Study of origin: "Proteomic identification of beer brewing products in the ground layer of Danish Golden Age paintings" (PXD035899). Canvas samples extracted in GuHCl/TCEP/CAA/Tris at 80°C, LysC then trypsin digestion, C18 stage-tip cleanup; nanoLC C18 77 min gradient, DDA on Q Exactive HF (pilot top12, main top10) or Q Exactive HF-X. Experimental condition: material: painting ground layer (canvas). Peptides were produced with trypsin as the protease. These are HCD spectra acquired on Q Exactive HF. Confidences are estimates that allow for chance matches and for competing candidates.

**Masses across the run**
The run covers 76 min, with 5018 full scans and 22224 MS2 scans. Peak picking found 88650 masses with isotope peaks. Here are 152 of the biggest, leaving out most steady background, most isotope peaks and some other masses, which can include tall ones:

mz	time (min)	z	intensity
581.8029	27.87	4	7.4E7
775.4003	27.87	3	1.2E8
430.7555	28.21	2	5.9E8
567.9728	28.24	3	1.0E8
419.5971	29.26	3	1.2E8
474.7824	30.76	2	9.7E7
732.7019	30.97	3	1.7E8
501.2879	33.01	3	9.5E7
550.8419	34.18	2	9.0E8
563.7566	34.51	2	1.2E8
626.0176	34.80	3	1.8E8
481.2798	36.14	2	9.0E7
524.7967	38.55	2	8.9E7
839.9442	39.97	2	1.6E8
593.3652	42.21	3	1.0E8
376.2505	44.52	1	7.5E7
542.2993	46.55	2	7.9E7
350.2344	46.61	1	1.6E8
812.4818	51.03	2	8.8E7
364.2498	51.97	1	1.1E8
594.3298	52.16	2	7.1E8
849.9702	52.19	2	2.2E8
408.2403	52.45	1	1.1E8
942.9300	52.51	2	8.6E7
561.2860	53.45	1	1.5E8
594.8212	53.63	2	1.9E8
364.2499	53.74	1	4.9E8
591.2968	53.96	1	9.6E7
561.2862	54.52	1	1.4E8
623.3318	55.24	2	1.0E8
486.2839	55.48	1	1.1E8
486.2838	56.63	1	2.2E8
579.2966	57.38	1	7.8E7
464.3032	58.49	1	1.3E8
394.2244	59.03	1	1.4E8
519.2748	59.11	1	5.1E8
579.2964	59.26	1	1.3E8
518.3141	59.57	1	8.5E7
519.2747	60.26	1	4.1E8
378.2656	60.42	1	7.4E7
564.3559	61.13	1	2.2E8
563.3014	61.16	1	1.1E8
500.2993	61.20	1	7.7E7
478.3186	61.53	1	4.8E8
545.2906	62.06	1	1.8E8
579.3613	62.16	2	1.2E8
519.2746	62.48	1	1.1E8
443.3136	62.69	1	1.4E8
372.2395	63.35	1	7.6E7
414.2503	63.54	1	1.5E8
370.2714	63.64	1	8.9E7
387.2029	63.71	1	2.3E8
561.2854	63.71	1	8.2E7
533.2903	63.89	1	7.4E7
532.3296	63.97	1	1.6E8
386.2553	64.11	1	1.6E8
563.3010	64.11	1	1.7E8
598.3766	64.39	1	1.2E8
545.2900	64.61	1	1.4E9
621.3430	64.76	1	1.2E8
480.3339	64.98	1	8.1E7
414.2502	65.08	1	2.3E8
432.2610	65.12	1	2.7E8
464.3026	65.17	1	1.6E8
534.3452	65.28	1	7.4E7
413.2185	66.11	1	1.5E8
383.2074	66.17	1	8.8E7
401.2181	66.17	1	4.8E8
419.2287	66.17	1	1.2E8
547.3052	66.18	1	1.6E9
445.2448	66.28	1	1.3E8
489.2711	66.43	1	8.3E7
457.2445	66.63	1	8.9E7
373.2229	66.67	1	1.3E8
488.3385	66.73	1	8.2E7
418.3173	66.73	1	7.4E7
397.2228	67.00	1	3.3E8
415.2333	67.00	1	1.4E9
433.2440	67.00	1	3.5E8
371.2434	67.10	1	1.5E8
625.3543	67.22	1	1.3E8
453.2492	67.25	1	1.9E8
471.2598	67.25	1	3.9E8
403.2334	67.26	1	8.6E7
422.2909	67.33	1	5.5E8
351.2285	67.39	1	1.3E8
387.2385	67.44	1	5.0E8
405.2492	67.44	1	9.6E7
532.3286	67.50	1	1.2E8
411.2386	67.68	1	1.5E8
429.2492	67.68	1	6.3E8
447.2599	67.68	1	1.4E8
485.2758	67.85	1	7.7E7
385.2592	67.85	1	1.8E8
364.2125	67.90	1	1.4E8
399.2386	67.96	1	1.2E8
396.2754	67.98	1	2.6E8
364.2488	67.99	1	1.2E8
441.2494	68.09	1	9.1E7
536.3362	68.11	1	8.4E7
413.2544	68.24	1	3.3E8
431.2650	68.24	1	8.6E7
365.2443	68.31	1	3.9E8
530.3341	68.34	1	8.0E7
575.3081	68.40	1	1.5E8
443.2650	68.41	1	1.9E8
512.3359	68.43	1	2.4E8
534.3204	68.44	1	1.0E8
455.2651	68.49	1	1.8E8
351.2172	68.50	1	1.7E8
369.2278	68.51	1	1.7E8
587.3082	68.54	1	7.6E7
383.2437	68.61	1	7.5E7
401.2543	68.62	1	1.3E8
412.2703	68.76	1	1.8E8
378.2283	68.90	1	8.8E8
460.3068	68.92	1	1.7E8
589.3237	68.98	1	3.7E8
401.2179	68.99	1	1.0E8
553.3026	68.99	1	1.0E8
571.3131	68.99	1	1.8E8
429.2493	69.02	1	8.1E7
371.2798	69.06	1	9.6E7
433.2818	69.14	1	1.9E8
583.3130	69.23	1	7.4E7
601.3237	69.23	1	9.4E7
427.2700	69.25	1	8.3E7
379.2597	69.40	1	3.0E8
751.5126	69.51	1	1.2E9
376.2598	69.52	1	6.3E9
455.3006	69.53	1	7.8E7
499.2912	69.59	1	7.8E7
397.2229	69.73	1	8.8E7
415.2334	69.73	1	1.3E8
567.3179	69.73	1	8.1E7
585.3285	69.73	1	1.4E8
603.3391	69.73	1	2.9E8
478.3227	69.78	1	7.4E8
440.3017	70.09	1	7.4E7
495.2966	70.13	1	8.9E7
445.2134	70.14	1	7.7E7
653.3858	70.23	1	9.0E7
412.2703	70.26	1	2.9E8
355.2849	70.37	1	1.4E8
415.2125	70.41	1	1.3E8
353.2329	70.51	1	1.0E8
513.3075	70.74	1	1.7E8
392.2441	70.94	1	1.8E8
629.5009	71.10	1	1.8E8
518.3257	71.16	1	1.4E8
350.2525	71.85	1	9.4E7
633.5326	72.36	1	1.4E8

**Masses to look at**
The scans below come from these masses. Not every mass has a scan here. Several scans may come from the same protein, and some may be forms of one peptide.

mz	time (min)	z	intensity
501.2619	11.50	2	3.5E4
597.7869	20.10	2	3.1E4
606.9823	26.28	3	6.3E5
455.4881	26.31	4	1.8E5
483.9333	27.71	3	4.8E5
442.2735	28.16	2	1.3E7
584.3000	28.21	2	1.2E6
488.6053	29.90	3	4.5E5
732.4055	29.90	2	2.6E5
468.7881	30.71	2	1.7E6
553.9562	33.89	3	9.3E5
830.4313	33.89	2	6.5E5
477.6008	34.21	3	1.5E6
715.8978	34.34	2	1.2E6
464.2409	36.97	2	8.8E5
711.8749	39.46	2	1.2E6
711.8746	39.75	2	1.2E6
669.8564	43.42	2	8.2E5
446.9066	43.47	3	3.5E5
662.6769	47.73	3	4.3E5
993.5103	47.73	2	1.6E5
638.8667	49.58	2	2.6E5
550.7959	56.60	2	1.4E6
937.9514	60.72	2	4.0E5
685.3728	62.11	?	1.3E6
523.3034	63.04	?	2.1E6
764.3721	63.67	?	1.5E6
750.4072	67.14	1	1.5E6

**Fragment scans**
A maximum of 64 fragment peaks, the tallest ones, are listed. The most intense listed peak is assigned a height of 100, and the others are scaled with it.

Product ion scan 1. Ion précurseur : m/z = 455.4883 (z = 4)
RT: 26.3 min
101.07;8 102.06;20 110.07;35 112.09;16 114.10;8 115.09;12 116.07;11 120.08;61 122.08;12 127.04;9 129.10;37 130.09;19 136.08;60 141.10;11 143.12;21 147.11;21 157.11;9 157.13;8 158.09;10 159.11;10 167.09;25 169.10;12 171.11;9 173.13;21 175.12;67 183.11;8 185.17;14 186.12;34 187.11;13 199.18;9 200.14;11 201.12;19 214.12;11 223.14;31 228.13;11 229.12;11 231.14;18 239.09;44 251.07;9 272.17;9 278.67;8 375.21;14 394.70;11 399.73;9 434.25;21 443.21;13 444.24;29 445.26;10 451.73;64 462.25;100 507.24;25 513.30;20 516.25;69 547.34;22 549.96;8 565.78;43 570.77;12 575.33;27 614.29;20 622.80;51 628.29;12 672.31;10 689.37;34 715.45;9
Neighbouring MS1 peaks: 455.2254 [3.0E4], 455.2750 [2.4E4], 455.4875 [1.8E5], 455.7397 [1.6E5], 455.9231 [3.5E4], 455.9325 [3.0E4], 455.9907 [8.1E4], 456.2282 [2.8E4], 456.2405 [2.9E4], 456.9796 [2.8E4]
Peak labels: 102.06 is imm. E; 112.09 is imm. R-NH3; 120.08 is imm. F; 157.11 is y1-H2O; 158.09 is y1-NH3; 173.13 is int SI-CO; 175.12 is y1; 183.11 is int SI-H2O; 186.12 is int NV-CO; 200.14 is int IN-CO; 201.12 is int SI; 214.12 is int NV; 223.14 is y3²⁺; 228.13 is int IN; 229.12 is int VE; 375.21 is b3; 394.70 is y6²⁺; 434.25 is a4; 443.21 is y7-NH3²⁺; 444.24 is b4-H2O; 445.26 is y3; 451.73 is y7²⁺; 462.25 is b4; 507.24 is y8-H2O²⁺; 516.25 is y8²⁺; 547.34 is a5; 565.78 is y9²⁺; 575.33 is b5; 614.29 is y10-NH3²⁺; 622.80 is y10²⁺; 672.31 is y5-NH3; 689.37 is b6
Candidate: RFASINVENVEDNRR, probability 0.99

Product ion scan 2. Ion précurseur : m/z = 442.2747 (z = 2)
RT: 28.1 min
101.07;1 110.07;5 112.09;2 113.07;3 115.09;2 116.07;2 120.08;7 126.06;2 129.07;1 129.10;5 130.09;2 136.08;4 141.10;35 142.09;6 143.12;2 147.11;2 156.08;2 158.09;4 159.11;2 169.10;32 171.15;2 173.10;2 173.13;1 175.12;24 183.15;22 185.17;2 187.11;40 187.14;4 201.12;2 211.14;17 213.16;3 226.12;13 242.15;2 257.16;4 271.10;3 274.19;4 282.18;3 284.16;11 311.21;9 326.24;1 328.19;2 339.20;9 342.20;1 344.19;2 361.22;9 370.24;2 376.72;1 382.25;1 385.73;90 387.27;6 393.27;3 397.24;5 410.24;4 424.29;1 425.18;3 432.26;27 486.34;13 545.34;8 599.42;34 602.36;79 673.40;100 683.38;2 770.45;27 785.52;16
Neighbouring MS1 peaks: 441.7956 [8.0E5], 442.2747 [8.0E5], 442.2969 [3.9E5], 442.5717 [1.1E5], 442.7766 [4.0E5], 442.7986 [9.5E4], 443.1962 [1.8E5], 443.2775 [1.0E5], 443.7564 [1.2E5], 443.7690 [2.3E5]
Peak labels: 101.07 is int AG-CO; 112.09 is imm. R-NH3; 129.07 is int AG; 141.10 is int PA-CO; 158.09 is y1-NH3; 159.11 is int SV-CO; 169.10 is int PA; 175.12 is y1; 183.15 is a2; 187.11 is int SV; 211.14 is b2; 226.12 is int PAG; 242.15 is int AGL; 257.16 is y2-NH3; 274.19 is y2; 282.18 is b3; 311.21 is a4; 339.20 is b4; 344.19 is y3-NH3; 361.22 is y3; 376.72 is y8-H2O²⁺; 385.73 is y8²⁺; 410.24 is int PAGLA; 432.26 is y4; 545.34 is y5; 602.36 is y6; 673.40 is y7; 770.45 is y8
Candidate: LPAGLASVR, probability 0.99

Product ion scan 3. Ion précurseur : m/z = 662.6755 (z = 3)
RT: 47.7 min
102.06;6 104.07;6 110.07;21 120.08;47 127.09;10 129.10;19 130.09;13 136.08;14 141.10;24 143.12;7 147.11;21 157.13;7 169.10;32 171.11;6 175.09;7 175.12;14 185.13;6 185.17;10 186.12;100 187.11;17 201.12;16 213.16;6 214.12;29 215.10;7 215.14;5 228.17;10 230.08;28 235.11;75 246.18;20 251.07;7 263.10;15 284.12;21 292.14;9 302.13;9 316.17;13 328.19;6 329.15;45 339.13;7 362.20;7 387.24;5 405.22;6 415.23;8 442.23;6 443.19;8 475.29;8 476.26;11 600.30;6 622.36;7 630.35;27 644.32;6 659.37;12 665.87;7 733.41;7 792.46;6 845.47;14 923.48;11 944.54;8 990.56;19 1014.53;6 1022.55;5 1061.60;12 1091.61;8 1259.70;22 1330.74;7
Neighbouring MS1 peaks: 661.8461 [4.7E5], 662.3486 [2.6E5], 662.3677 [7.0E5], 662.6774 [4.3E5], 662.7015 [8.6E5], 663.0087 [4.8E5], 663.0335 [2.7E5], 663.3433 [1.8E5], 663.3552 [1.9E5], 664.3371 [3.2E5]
Peak labels: 102.06 is imm. E; 110.07 is imm. H; 120.08 is imm. F; 129.10 is y1-H2O; 130.09 is y1-NH3; 147.11 is y1; 235.11 is a2; 263.10 is b2; 284.12 is int EPG; 292.14 is int PGH; 362.20 is y4; 405.22 is int PGHL; 475.29 is y5; 476.26 is int PGHLA; 622.36 is y6; 733.41 is y15²⁺; 792.46 is y8; 990.56 is y10; 1061.60 is y11
Candidate: DFEEPGHLAPTGLFLGGTK, probability 0.99

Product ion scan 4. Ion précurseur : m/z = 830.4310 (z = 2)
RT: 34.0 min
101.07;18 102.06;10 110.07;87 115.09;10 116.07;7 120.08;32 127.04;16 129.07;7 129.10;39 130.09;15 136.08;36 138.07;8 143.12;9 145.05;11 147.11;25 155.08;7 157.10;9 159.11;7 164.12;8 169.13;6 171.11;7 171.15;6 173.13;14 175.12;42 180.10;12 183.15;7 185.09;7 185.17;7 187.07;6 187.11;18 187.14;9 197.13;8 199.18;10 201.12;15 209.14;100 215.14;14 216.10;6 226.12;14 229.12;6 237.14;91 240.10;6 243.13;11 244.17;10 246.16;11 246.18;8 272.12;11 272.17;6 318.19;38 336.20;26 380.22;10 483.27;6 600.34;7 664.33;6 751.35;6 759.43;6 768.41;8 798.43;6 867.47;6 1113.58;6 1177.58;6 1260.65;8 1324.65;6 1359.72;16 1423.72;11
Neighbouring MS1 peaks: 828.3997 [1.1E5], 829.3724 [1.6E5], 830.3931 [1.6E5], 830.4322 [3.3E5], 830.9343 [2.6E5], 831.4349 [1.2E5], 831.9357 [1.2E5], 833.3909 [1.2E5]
Peak labels: 102.06 is imm. E; 110.07 is imm. H; 120.08 is imm. F; 129.10 is y1-H2O; 130.09 is y1-NH3; 147.11 is y1; 187.07 is int GE; 201.12 is int EV-CO; 209.14 is a2; 229.12 is int EV; 237.14 is b2; 246.18 is y2; 318.19 is b3-H2O; 336.20 is b3; 483.27 is b4; 600.34 is y6-CH4SO; 664.33 is y6; 768.41 is b7; 798.43 is precursor-CH4SO²⁺; 867.47 is b8; 1113.58 is y11-CH4SO; 1177.58 is y11; 1260.65 is y12-CH4SO; 1324.65 is y12; 1359.72 is y13-CH4SO; 1423.72 is y13
Candidate: HVVFGEVVEGM[Oxidation]DVVK, probability 0.99

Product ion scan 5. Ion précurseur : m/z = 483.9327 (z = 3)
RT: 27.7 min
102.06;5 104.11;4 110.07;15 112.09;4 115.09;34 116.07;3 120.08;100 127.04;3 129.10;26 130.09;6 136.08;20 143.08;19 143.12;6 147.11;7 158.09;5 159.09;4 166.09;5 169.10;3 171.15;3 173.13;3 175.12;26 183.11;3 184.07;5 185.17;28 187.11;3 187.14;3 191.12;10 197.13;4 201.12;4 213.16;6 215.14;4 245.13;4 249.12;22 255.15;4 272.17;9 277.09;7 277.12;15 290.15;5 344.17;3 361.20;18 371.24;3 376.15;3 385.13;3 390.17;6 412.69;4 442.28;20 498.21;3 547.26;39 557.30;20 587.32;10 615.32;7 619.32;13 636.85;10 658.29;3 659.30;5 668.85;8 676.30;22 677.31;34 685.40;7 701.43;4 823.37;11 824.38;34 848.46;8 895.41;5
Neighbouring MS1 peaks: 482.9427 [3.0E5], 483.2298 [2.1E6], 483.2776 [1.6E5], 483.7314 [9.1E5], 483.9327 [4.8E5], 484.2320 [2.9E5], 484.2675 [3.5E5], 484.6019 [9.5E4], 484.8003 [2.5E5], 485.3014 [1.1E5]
Peak labels: 102.06 is imm. E; 112.09 is imm. R-NH3; 136.08 is imm. Y; 158.09 is y1-NH3; 175.12 is y1; 185.17 is a2; 213.16 is b2; 255.15 is y2-NH3; 272.17 is y2; 371.24 is y3; 376.15 is int VM[Oxidation]E; 390.17 is int M[Oxidation]EL; 442.28 is y4; 557.30 is y5; 587.32 is y10-CH4SO²⁺; 619.32 is y10²⁺; 636.85 is y11-CH4SO²⁺; 668.85 is y11²⁺; 685.40 is y6; 848.46 is y7
Candidate: IVM[Oxidation]ELYKDAVPR, probability 0.99

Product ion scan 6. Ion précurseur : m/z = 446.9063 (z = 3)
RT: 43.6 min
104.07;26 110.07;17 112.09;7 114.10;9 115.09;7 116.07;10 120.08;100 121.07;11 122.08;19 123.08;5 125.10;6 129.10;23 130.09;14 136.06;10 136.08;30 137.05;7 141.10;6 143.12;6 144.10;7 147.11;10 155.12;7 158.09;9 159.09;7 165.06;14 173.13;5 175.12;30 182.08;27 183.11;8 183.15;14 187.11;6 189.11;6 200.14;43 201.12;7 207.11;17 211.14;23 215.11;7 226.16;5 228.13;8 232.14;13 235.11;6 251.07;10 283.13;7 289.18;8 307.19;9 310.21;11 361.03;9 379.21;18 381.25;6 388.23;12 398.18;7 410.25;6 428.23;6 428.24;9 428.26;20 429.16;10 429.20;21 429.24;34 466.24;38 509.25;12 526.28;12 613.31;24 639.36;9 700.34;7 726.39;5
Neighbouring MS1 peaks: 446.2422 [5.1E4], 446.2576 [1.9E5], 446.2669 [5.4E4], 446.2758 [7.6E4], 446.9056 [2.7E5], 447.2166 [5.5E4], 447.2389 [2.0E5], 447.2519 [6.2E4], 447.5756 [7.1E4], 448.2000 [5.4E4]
Peak labels: 112.09 is imm. R-NH3; 120.08 is imm. F; 158.09 is y1-NH3; 159.09 is imm. W; 175.12 is y1; 215.11 is y2-NH3; 226.16 is b2; 232.14 is y2; 379.21 is y3; 398.18 is int PWN; 428.23 is b7-H2O²⁺; 466.24 is y4; 509.25 is b4-NH3; 526.28 is b4; 613.31 is y5; 639.36 is b5; 700.34 is y6; 726.39 is b6
Candidate: KPWNLSFSFGR, probability 0.99

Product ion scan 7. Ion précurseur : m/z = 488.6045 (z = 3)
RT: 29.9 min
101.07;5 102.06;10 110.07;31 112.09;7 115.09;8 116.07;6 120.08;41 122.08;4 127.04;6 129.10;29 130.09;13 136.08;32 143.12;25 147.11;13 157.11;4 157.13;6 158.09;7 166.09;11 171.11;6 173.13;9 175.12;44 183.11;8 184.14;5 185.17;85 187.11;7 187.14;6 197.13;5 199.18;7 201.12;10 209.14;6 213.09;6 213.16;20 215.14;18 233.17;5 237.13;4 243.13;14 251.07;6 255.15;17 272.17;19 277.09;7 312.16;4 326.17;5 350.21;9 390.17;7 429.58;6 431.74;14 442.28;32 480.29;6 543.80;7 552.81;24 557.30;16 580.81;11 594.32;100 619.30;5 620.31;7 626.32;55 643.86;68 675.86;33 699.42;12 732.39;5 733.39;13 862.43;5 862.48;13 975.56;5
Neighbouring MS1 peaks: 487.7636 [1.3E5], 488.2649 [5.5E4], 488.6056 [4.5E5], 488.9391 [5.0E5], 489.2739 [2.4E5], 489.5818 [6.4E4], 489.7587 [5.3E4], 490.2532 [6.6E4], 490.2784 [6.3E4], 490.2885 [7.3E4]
Compared with scan 5, the neutral mass is about 14.02 Da heavier. Shared peaks include that scan's b2, y1, y2, y4 and y5. Shifted by that mass, divided by the ion's charge: scan 5's y6 to 699.42, y7 to 862.48, y10²⁺ to 626.32, y11²⁺ to 675.86.
Peak labels: 102.06 is imm. E; 112.09 is imm. R-NH3; 136.08 is imm. Y; 143.12 is int AV-CO; 157.11 is y1-H2O; 158.09 is y1-NH3; 171.11 is int AV; 175.12 is y1; 185.17 is a2; 197.13 is int VP; 213.16 is b2; 215.14 is int EL-CO; 243.13 is int EL; 255.15 is y2-NH3; 272.17 is y2; 277.09 is int M[Oxidation]E; 350.21 is y6²⁺; 390.17 is int M[Oxidation]EL; 431.74 is y7²⁺; 442.28 is y4; 543.80 is y9-H2O²⁺; 552.81 is y9²⁺; 557.30 is y5; 594.32 is y10-CH4SO²⁺; 626.32 is y10²⁺; 643.86 is y11-CH4SO²⁺; 675.86 is y11²⁺; 699.42 is y6; 862.48 is y7; 975.56 is y8
Candidate: IVM[Oxidation]ELYK[Methyl]DAVPR, probability 0.90

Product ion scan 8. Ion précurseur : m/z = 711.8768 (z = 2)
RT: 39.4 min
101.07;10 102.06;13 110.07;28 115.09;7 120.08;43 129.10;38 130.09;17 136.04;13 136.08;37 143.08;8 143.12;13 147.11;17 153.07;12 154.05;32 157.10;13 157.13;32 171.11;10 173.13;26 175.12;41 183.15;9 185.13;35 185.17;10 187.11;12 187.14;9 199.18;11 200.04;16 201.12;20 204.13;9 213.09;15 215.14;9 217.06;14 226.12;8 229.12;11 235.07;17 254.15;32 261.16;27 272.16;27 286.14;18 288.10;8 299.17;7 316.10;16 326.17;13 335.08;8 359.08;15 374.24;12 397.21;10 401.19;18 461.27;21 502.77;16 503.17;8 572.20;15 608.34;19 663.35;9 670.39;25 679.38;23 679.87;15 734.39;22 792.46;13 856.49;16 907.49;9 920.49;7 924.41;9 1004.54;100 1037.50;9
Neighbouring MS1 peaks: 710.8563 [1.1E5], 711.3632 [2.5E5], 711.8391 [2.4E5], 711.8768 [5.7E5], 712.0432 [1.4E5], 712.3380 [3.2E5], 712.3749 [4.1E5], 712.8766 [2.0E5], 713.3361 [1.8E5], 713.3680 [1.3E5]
Peak labels: 120.08 is imm. F; 129.10 is y1-H2O; 130.09 is y1-NH3; 143.12 is int IG-CO; 147.11 is y1; 157.13 is a2; 171.11 is int IG; 173.13 is int SI-CO; 185.13 is b2; 187.11 is y2-NH3; 201.12 is int SI; 204.13 is y2; 213.09 is int PD; 217.06 is int SM[Oxidation]-H2O; 229.12 is int DI; 235.07 is int SM[Oxidation]; 254.15 is b3-H2O; 261.16 is y3; 272.16 is b3; 326.17 is int PDI; 374.24 is y4; 397.21 is int PDIA; 401.19 is b4-H2O; 461.27 is y5; 502.77 is y10²⁺; 608.34 is y6; 679.38 is y7; 679.87 is precursor-CH4SO²⁺; 792.46 is y8; 907.49 is y9; 1004.54 is y10
Candidate: LASM[Oxidation]PDIAFSIGGK, probability 0.99

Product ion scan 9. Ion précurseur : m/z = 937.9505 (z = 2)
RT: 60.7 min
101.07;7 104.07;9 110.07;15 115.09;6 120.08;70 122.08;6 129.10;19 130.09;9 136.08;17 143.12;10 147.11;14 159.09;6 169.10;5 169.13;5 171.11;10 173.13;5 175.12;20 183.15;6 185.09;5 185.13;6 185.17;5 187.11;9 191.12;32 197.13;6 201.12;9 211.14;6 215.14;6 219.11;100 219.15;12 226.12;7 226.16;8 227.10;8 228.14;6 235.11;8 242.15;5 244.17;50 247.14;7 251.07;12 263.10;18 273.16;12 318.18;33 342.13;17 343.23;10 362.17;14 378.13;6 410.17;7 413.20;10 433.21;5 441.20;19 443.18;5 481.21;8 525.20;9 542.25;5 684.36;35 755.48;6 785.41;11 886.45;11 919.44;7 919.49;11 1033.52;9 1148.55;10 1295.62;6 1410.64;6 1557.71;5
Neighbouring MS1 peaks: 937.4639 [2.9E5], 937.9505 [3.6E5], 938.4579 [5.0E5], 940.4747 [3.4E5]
Peak labels: 120.08 is imm. F; 129.10 is y1-H2O; 130.09 is y1-NH3; 143.12 is int AV-CO; 147.11 is y1; 169.13 is int VP-CO; 171.11 is int AV; 191.12 is a2; 197.13 is int VP; 219.11 is b2; 219.15 is int VF-CO; 226.16 is y2-H2O; 227.10 is int PE; 235.11 is int FD-CO; 244.17 is y2; 247.14 is int VF; 263.10 is int FD; 318.18 is b3; 342.13 is int PED; 343.23 is y3; 362.17 is int VFD; 378.13 is int DFD; 410.17 is int FDF; 433.21 is int AVFD; 441.20 is int PEDV; 443.18 is int TPED; 525.20 is int FDFD; 684.36 is y6; 785.41 is y7; 886.45 is y8; 1033.52 is y9; 1148.55 is y10; 1295.62 is y11; 1410.64 is y12; 1557.71 is y13
Candidate: FAVFDFDFTTPEDVPK, probability 0.99

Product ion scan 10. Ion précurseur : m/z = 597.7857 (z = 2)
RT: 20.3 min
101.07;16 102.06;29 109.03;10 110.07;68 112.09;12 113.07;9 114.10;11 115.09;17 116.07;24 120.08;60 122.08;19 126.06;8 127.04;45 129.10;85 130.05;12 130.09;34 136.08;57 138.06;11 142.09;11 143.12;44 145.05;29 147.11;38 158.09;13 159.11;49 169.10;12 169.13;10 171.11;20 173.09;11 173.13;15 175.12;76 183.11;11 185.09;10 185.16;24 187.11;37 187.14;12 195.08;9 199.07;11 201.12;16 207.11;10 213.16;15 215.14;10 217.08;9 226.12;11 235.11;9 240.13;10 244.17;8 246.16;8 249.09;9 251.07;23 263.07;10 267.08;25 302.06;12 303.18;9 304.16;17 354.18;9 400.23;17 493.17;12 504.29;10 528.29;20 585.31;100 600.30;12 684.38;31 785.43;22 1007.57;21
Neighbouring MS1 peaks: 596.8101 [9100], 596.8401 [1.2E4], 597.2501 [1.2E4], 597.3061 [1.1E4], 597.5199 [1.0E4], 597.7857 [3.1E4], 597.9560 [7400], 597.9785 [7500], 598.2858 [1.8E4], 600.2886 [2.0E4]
Peak labels: 112.09 is imm. R-NH3; 120.08 is imm. F; 158.09 is y1-NH3; 175.12 is y1; 226.12 is int GAP; 235.11 is a2; 240.13 is int APA; 303.18 is y3; 400.23 is y4; 493.17 is b4-H2O; 528.29 is y6; 585.31 is y7; 684.38 is y8; 785.43 is y9
Candidate: FDM[Oxidation]TVGGAPAGR, probability 0.99

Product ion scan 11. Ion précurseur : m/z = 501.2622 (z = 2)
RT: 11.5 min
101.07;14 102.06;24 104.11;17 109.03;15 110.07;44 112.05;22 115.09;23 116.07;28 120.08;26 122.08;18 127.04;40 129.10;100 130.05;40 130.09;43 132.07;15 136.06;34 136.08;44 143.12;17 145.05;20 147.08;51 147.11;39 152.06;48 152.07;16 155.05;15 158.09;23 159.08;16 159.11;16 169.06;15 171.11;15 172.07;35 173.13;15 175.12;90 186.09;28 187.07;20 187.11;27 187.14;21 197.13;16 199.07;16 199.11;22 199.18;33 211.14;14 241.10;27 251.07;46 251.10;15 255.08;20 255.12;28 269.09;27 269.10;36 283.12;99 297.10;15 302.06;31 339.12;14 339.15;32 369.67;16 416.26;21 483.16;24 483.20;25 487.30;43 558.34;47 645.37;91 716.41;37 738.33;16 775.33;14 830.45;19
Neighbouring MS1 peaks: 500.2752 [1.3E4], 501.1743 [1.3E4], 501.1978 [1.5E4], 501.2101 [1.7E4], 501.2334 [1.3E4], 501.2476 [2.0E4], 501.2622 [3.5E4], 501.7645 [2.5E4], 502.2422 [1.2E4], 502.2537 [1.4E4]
Peak labels: 101.07 is imm. Q; 155.05 is b2-NH3; 158.09 is y1-NH3; 172.07 is b2; 175.12 is y1; 269.09 is b3-NH3; 416.26 is y3; 487.30 is y4; 558.34 is y5; 645.37 is y6; 716.41 is y7; 830.45 is y8
Candidate: GNNASAAIQR, probability 0.99

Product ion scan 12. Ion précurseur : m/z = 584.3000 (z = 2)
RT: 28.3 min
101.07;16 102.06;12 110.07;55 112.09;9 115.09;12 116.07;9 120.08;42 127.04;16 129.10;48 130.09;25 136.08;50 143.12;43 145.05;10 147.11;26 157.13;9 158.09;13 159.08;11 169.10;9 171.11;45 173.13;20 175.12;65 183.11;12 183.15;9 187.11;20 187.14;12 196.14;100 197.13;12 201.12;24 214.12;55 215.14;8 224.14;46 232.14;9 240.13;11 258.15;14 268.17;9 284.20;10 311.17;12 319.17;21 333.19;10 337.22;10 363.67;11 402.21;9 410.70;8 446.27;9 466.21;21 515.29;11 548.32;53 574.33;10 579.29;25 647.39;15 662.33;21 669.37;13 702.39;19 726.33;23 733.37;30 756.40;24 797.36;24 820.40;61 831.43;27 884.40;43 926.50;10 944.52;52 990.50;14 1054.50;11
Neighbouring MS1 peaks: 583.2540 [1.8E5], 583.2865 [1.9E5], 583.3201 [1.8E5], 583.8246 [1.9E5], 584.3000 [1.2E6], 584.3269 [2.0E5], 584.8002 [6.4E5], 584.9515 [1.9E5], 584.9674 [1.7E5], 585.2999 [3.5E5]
Peak labels: 112.09 is imm. R-NH3; 143.12 is a2; 158.09 is y1-NH3; 171.11 is b2; 175.12 is y1; 240.13 is int GLS-H2O; 258.15 is int GLS; 284.20 is b3; 319.17 is y3; 363.67 is y6²⁺; 402.21 is y4-CH4SO; 466.21 is y4; 515.29 is y5-CH4SO; 579.29 is y5; 662.33 is y6-CH4SO; 702.39 is b7; 726.33 is y6; 733.37 is y7-CH4SO; 797.36 is y7; 820.40 is y8-CH4SO; 884.40 is y8; 990.50 is y10-CH4SO; 1054.50 is y10
Candidate: LGLSAM[Oxidation]IM[Oxidation]GSR, probability 0.99

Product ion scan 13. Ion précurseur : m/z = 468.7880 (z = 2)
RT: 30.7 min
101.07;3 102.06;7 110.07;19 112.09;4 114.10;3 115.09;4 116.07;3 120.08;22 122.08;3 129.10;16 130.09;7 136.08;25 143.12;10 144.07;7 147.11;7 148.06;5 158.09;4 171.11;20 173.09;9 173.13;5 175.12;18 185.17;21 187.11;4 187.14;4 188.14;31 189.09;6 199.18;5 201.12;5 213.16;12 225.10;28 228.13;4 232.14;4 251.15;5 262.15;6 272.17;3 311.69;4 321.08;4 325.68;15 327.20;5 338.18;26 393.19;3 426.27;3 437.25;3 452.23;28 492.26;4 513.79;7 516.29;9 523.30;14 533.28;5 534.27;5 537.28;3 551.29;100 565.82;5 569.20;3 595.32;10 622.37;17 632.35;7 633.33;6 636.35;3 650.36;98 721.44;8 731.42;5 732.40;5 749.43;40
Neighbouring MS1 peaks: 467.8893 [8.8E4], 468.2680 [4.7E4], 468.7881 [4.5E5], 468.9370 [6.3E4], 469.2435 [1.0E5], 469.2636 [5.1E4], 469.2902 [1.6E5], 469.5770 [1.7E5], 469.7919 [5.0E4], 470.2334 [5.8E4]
Peak labels: none made
Candidate: unidentified

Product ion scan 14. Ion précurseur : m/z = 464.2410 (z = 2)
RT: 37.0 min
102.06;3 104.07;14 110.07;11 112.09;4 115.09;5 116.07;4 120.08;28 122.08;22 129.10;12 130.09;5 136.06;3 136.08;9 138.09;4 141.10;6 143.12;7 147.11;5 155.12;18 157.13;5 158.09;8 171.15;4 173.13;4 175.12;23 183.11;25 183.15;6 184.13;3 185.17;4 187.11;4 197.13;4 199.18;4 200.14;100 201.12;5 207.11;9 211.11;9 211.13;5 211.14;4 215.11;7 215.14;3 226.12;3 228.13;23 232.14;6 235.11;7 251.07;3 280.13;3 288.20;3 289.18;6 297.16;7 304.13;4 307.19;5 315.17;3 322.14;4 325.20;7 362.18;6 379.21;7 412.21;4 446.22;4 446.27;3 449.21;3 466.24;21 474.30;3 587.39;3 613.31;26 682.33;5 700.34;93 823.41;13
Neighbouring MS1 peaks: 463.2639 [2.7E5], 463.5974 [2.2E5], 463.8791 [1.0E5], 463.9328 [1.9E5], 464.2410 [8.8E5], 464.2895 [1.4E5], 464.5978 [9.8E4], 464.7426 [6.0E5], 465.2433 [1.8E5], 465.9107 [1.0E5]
Compared with scan 6, this peptide measures about 411.23 Da lighter. The peaks in common include that scan's y1, y2, y3, y4, y5 and y6. Moved by the same mass: that scan's b5 to 228.13 (b2 here), b6 to 315.17 (b3 here).
Peak labels: 112.09 is imm. R-NH3; 120.08 is imm. F; 158.09 is y1-NH3; 173.13 is int LS-CO; 175.12 is y1; 183.11 is int LS-H2O; 200.14 is a2; 201.12 is int LS; 207.11 is int SF-CO; 211.11 is b2-NH3; 215.11 is y2-NH3; 228.13 is b2; 232.14 is y2; 235.11 is int SF; 297.16 is b3-H2O; 304.13 is int SFS-H2O; 315.17 is b3; 322.14 is int SFS; 362.18 is y3-NH3; 379.21 is y3; 449.21 is y4-NH3; 466.24 is y4; 613.31 is y5; 682.33 is y6-H2O; 700.34 is y6
Candidate: NLSFSFGR, probability 0.99

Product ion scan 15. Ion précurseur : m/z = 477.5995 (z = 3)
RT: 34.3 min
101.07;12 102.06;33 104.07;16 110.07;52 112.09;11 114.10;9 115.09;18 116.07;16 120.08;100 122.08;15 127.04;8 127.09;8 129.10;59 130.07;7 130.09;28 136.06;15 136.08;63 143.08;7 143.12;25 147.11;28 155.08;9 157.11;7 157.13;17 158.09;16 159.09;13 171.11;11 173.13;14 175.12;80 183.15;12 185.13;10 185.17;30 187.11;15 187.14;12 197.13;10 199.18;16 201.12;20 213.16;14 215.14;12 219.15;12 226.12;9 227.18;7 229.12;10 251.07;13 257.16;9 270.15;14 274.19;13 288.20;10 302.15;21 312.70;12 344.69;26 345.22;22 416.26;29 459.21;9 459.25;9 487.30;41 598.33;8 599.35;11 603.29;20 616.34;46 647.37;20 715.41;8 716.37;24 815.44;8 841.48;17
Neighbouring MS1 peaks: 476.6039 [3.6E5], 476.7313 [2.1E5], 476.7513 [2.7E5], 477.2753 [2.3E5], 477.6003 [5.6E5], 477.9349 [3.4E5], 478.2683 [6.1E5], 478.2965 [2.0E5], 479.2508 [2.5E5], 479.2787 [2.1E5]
Peak labels: 102.06 is imm. E; 112.09 is imm. R-NH3; 155.08 is b2-CH4SO; 157.11 is y1-H2O; 158.09 is y1-NH3; 175.12 is y1; 257.16 is y2-NH3; 274.19 is y2; 302.15 is b5²⁺; 345.22 is y3; 416.26 is y4; 487.30 is y5; 598.33 is y6-H2O; 603.29 is b5; 616.34 is y6; 715.41 is y7; 716.37 is b6; 815.44 is b7
Candidate: M[Oxidation]AIRN[Deamidated]IVEAAAVR, probability 0.98

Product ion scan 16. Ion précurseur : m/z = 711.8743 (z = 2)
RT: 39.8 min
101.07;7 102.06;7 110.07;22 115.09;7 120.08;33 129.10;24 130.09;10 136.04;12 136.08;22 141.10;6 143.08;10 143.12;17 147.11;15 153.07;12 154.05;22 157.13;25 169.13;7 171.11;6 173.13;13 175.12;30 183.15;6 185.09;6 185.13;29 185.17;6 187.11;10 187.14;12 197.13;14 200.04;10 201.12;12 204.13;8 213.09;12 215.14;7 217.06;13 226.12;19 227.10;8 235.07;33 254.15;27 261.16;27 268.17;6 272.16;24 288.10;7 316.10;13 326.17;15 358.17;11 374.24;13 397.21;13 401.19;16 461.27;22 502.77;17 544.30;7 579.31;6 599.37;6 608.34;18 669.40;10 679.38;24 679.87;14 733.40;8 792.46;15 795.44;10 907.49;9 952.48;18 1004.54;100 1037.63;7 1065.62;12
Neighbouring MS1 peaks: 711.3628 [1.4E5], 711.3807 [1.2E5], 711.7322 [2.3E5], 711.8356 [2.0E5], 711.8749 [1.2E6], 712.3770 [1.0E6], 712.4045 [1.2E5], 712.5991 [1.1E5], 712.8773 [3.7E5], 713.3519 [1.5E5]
Same precursor as scan 8 and at about the same time. Shared peaks include scan 8's y4, y5, y6, y7, y8, y9, y10 and y10²⁺.
Peak labels: 120.08 is imm. F; 129.10 is y1-H2O; 130.09 is y1-NH3; 143.12 is int IG-CO; 147.11 is y1; 157.13 is a2; 171.11 is int IG; 173.13 is int SI-CO; 185.09 is int PD-CO; 185.13 is b2; 187.11 is y2-NH3; 201.12 is int SI; 204.13 is y2; 213.09 is int PD; 217.06 is int SM[Oxidation]-H2O; 235.07 is int SM[Oxidation]; 254.15 is b3-H2O; 261.16 is y3; 272.16 is b3; 326.17 is int PDI; 374.24 is y4; 397.21 is int PDIA; 401.19 is b4-H2O; 461.27 is y5; 502.77 is y10²⁺; 608.34 is y6; 679.38 is y7; 679.87 is precursor-CH4SO²⁺; 792.46 is y8; 907.49 is y9; 1004.54 is y10
Candidate: LASM[Oxidation]PDIAFSIGGK, probability 0.99

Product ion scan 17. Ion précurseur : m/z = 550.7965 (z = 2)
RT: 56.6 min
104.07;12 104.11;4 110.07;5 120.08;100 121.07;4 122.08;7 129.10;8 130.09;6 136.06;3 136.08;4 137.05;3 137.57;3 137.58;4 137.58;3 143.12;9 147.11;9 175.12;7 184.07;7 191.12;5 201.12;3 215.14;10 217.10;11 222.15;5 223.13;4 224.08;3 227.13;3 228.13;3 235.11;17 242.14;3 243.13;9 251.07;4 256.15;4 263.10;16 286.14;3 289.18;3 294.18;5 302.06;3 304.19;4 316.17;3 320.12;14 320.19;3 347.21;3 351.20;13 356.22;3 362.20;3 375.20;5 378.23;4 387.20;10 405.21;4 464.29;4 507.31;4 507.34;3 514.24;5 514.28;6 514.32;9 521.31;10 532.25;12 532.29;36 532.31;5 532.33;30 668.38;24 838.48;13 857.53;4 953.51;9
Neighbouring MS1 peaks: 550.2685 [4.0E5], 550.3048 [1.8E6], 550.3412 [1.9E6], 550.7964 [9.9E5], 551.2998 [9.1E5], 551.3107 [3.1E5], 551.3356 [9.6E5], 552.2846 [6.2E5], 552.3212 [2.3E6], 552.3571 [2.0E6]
Peak labels: 120.08 is imm. F; 129.10 is y1-H2O; 130.09 is y1-NH3; 147.11 is y1; 228.13 is int GLG; 235.11 is a2; 263.10 is b2; 286.14 is int DGI; 294.18 is y2; 320.12 is b3; 351.20 is y3; 375.20 is int GIFG; 464.29 is y4; 521.31 is y5; 668.38 is y6; 838.48 is y8; 953.51 is y9
Candidate: FDGIFGLGFK, probability 0.99

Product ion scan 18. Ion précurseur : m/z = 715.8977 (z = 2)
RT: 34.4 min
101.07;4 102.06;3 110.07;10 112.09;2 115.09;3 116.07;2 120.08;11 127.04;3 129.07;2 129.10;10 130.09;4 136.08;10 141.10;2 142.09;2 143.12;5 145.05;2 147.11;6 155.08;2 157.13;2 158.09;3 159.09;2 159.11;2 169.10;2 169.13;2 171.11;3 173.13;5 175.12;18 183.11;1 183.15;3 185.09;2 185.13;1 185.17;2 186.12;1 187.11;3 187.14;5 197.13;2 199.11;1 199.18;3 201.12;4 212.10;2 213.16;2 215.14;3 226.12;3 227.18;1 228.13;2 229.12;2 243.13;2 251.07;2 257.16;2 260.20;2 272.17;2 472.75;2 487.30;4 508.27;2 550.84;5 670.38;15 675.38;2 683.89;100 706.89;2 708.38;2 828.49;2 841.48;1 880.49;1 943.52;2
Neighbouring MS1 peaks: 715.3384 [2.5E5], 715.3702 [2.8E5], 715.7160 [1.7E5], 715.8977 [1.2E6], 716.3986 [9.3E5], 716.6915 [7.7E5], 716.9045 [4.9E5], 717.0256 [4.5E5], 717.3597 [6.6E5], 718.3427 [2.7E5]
Peak labels: 102.06 is imm. E; 112.09 is imm. R-NH3; 155.08 is b2-CH4SO; 158.09 is y1-NH3; 175.12 is y1; 257.16 is y2-NH3; 472.75 is b8²⁺; 487.30 is y5; 508.27 is b9²⁺; 683.89 is precursor-CH4SO²⁺; 706.89 is precursor-H2O²⁺; 828.49 is y8; 880.49 is b8-CH4SO; 943.52 is y9
Candidate: M[Oxidation]AIRN[Deamidated]IVEAAAVR, probability 0.75

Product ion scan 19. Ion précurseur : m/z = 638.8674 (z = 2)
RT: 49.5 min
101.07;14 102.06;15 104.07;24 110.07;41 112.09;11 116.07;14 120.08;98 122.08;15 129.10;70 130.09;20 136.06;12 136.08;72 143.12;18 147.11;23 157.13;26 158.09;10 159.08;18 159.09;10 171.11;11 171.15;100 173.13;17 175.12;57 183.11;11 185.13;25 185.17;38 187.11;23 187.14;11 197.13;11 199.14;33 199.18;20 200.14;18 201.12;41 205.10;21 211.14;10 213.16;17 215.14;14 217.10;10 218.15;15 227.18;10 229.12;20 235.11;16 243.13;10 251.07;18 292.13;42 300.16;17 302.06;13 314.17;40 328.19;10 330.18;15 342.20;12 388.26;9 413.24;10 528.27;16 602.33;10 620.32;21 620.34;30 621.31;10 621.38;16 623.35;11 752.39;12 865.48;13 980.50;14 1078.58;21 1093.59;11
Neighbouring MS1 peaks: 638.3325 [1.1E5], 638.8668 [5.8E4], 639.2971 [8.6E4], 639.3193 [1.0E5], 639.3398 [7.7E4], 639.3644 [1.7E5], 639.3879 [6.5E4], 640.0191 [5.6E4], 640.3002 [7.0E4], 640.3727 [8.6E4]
Peak labels: none made
Candidate: no reliable match
Some peaks fit a peptide that may have been co-isolated: LALDIEIATYR (2+, m/z 639.36): 175.12 is y1; 185.13 is b2; 413.24 is b4; 623.35 is y5; 752.39 is y6; 865.48 is y7; 980.50 is y8; 1093.59 is y9

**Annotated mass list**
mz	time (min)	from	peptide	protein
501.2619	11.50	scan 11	GNNASAAIQR	GPD1 (or a close relative)
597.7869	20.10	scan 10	FDM[Oxidation]TVGGAPAGR	Peptidyl-prolyl cis-trans isomerase (Q93W25)
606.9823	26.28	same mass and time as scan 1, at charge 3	RFASINVENVEDNRR	Fructose-bisphosphate aldolase (A0A3B6GZP8)
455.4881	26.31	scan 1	RFASINVENVEDNRR	Fructose-bisphosphate aldolase (A0A3B6GZP8)
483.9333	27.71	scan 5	IVM[Oxidation]ELYKDAVPR	Peptidyl-prolyl cis-trans isomerase (Q93W25)
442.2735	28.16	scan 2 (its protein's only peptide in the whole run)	LPAGLASVR	TTHV (rests on one peptide)
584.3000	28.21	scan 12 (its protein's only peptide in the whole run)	LGLSAM[Oxidation]IM[Oxidation]GSR	UspA domain-containing protein (A0A077RV05) (rests on one peptide)
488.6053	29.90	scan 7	IVM[Oxidation]ELYK[Methyl]DAVPR	Peptidyl-prolyl cis-trans isomerase (Q93W25)
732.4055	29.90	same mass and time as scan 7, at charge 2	IVM[Oxidation]ELYK[Methyl]DAVPR	Peptidyl-prolyl cis-trans isomerase (Q93W25)
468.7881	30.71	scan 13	unlabelled	-
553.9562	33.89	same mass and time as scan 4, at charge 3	HVVFGEVVEGM[Oxidation]DVVK	Peptidyl-prolyl cis-trans isomerase (Q93W25)
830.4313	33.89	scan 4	HVVFGEVVEGM[Oxidation]DVVK	Peptidyl-prolyl cis-trans isomerase (Q93W25)
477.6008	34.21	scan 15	M[Oxidation]AIRN[Deamidated]IVEAAAVR	RPS26A (or a close relative)
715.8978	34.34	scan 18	M[Oxidation]AIRN[Deamidated]IVEAAAVR (uncertain)	RPS26A (or a close relative), if the peptide is right
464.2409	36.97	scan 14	NLSFSFGR	Fructose-bisphosphate aldolase (A0A3B6GZP8)
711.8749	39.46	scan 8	LASM[Oxidation]PDIAFSIGGK	a variant or close relative of Peptidase A1 domain-containing protein (A0A3B6GWZ4)
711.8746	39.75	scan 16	LASM[Oxidation]PDIAFSIGGK	a variant or close relative of Peptidase A1 domain-containing protein (A0A3B6GWZ4)
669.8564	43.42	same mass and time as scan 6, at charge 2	KPWNLSFSFGR	Fructose-bisphosphate aldolase (A0A3B6GZP8)
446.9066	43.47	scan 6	KPWNLSFSFGR	Fructose-bisphosphate aldolase (A0A3B6GZP8)
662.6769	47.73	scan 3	DFEEPGHLAPTGLFLGGTK	Profilin (A0A9R1MGB4) (or a close relative)
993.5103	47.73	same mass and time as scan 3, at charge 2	DFEEPGHLAPTGLFLGGTK	Profilin (A0A9R1MGB4) (or a close relative)
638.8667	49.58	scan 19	unlabelled	-
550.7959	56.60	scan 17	FDGIFGLGFK	a variant or close relative of Peptidase A1 domain-containing protein (A0A3B6GWZ4)
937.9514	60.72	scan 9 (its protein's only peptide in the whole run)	FAVFDFDFTTPEDVPK	ADF-H domain-containing protein (A0A1D5ZLT8) (rests on one peptide)
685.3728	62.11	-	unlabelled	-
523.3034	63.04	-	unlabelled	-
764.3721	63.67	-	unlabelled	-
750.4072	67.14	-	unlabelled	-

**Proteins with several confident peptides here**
- Scans 1, 6 and 14: 3 peptides of Fructose-bisphosphate aldolase (LOC123079991, A0A3B6GZP8, Triticum aestivum). These scans cover residues 47-61 and 296-306 of its 366 residues.
- Scans 4, 5, 7 and 10: 3 peptides of Peptidyl-prolyl cis-trans isomerase (LOC123131889, Q93W25, Triticum aestivum). These scans cover residues 8-31 and 133-147 of its 171 residues.
- Scans 8, 16 and 17: 2 peptides of Peptidase A1 domain-containing protein (LOC123078729, A0A3B6GWZ4, Triticum aestivum) or of its close relatives.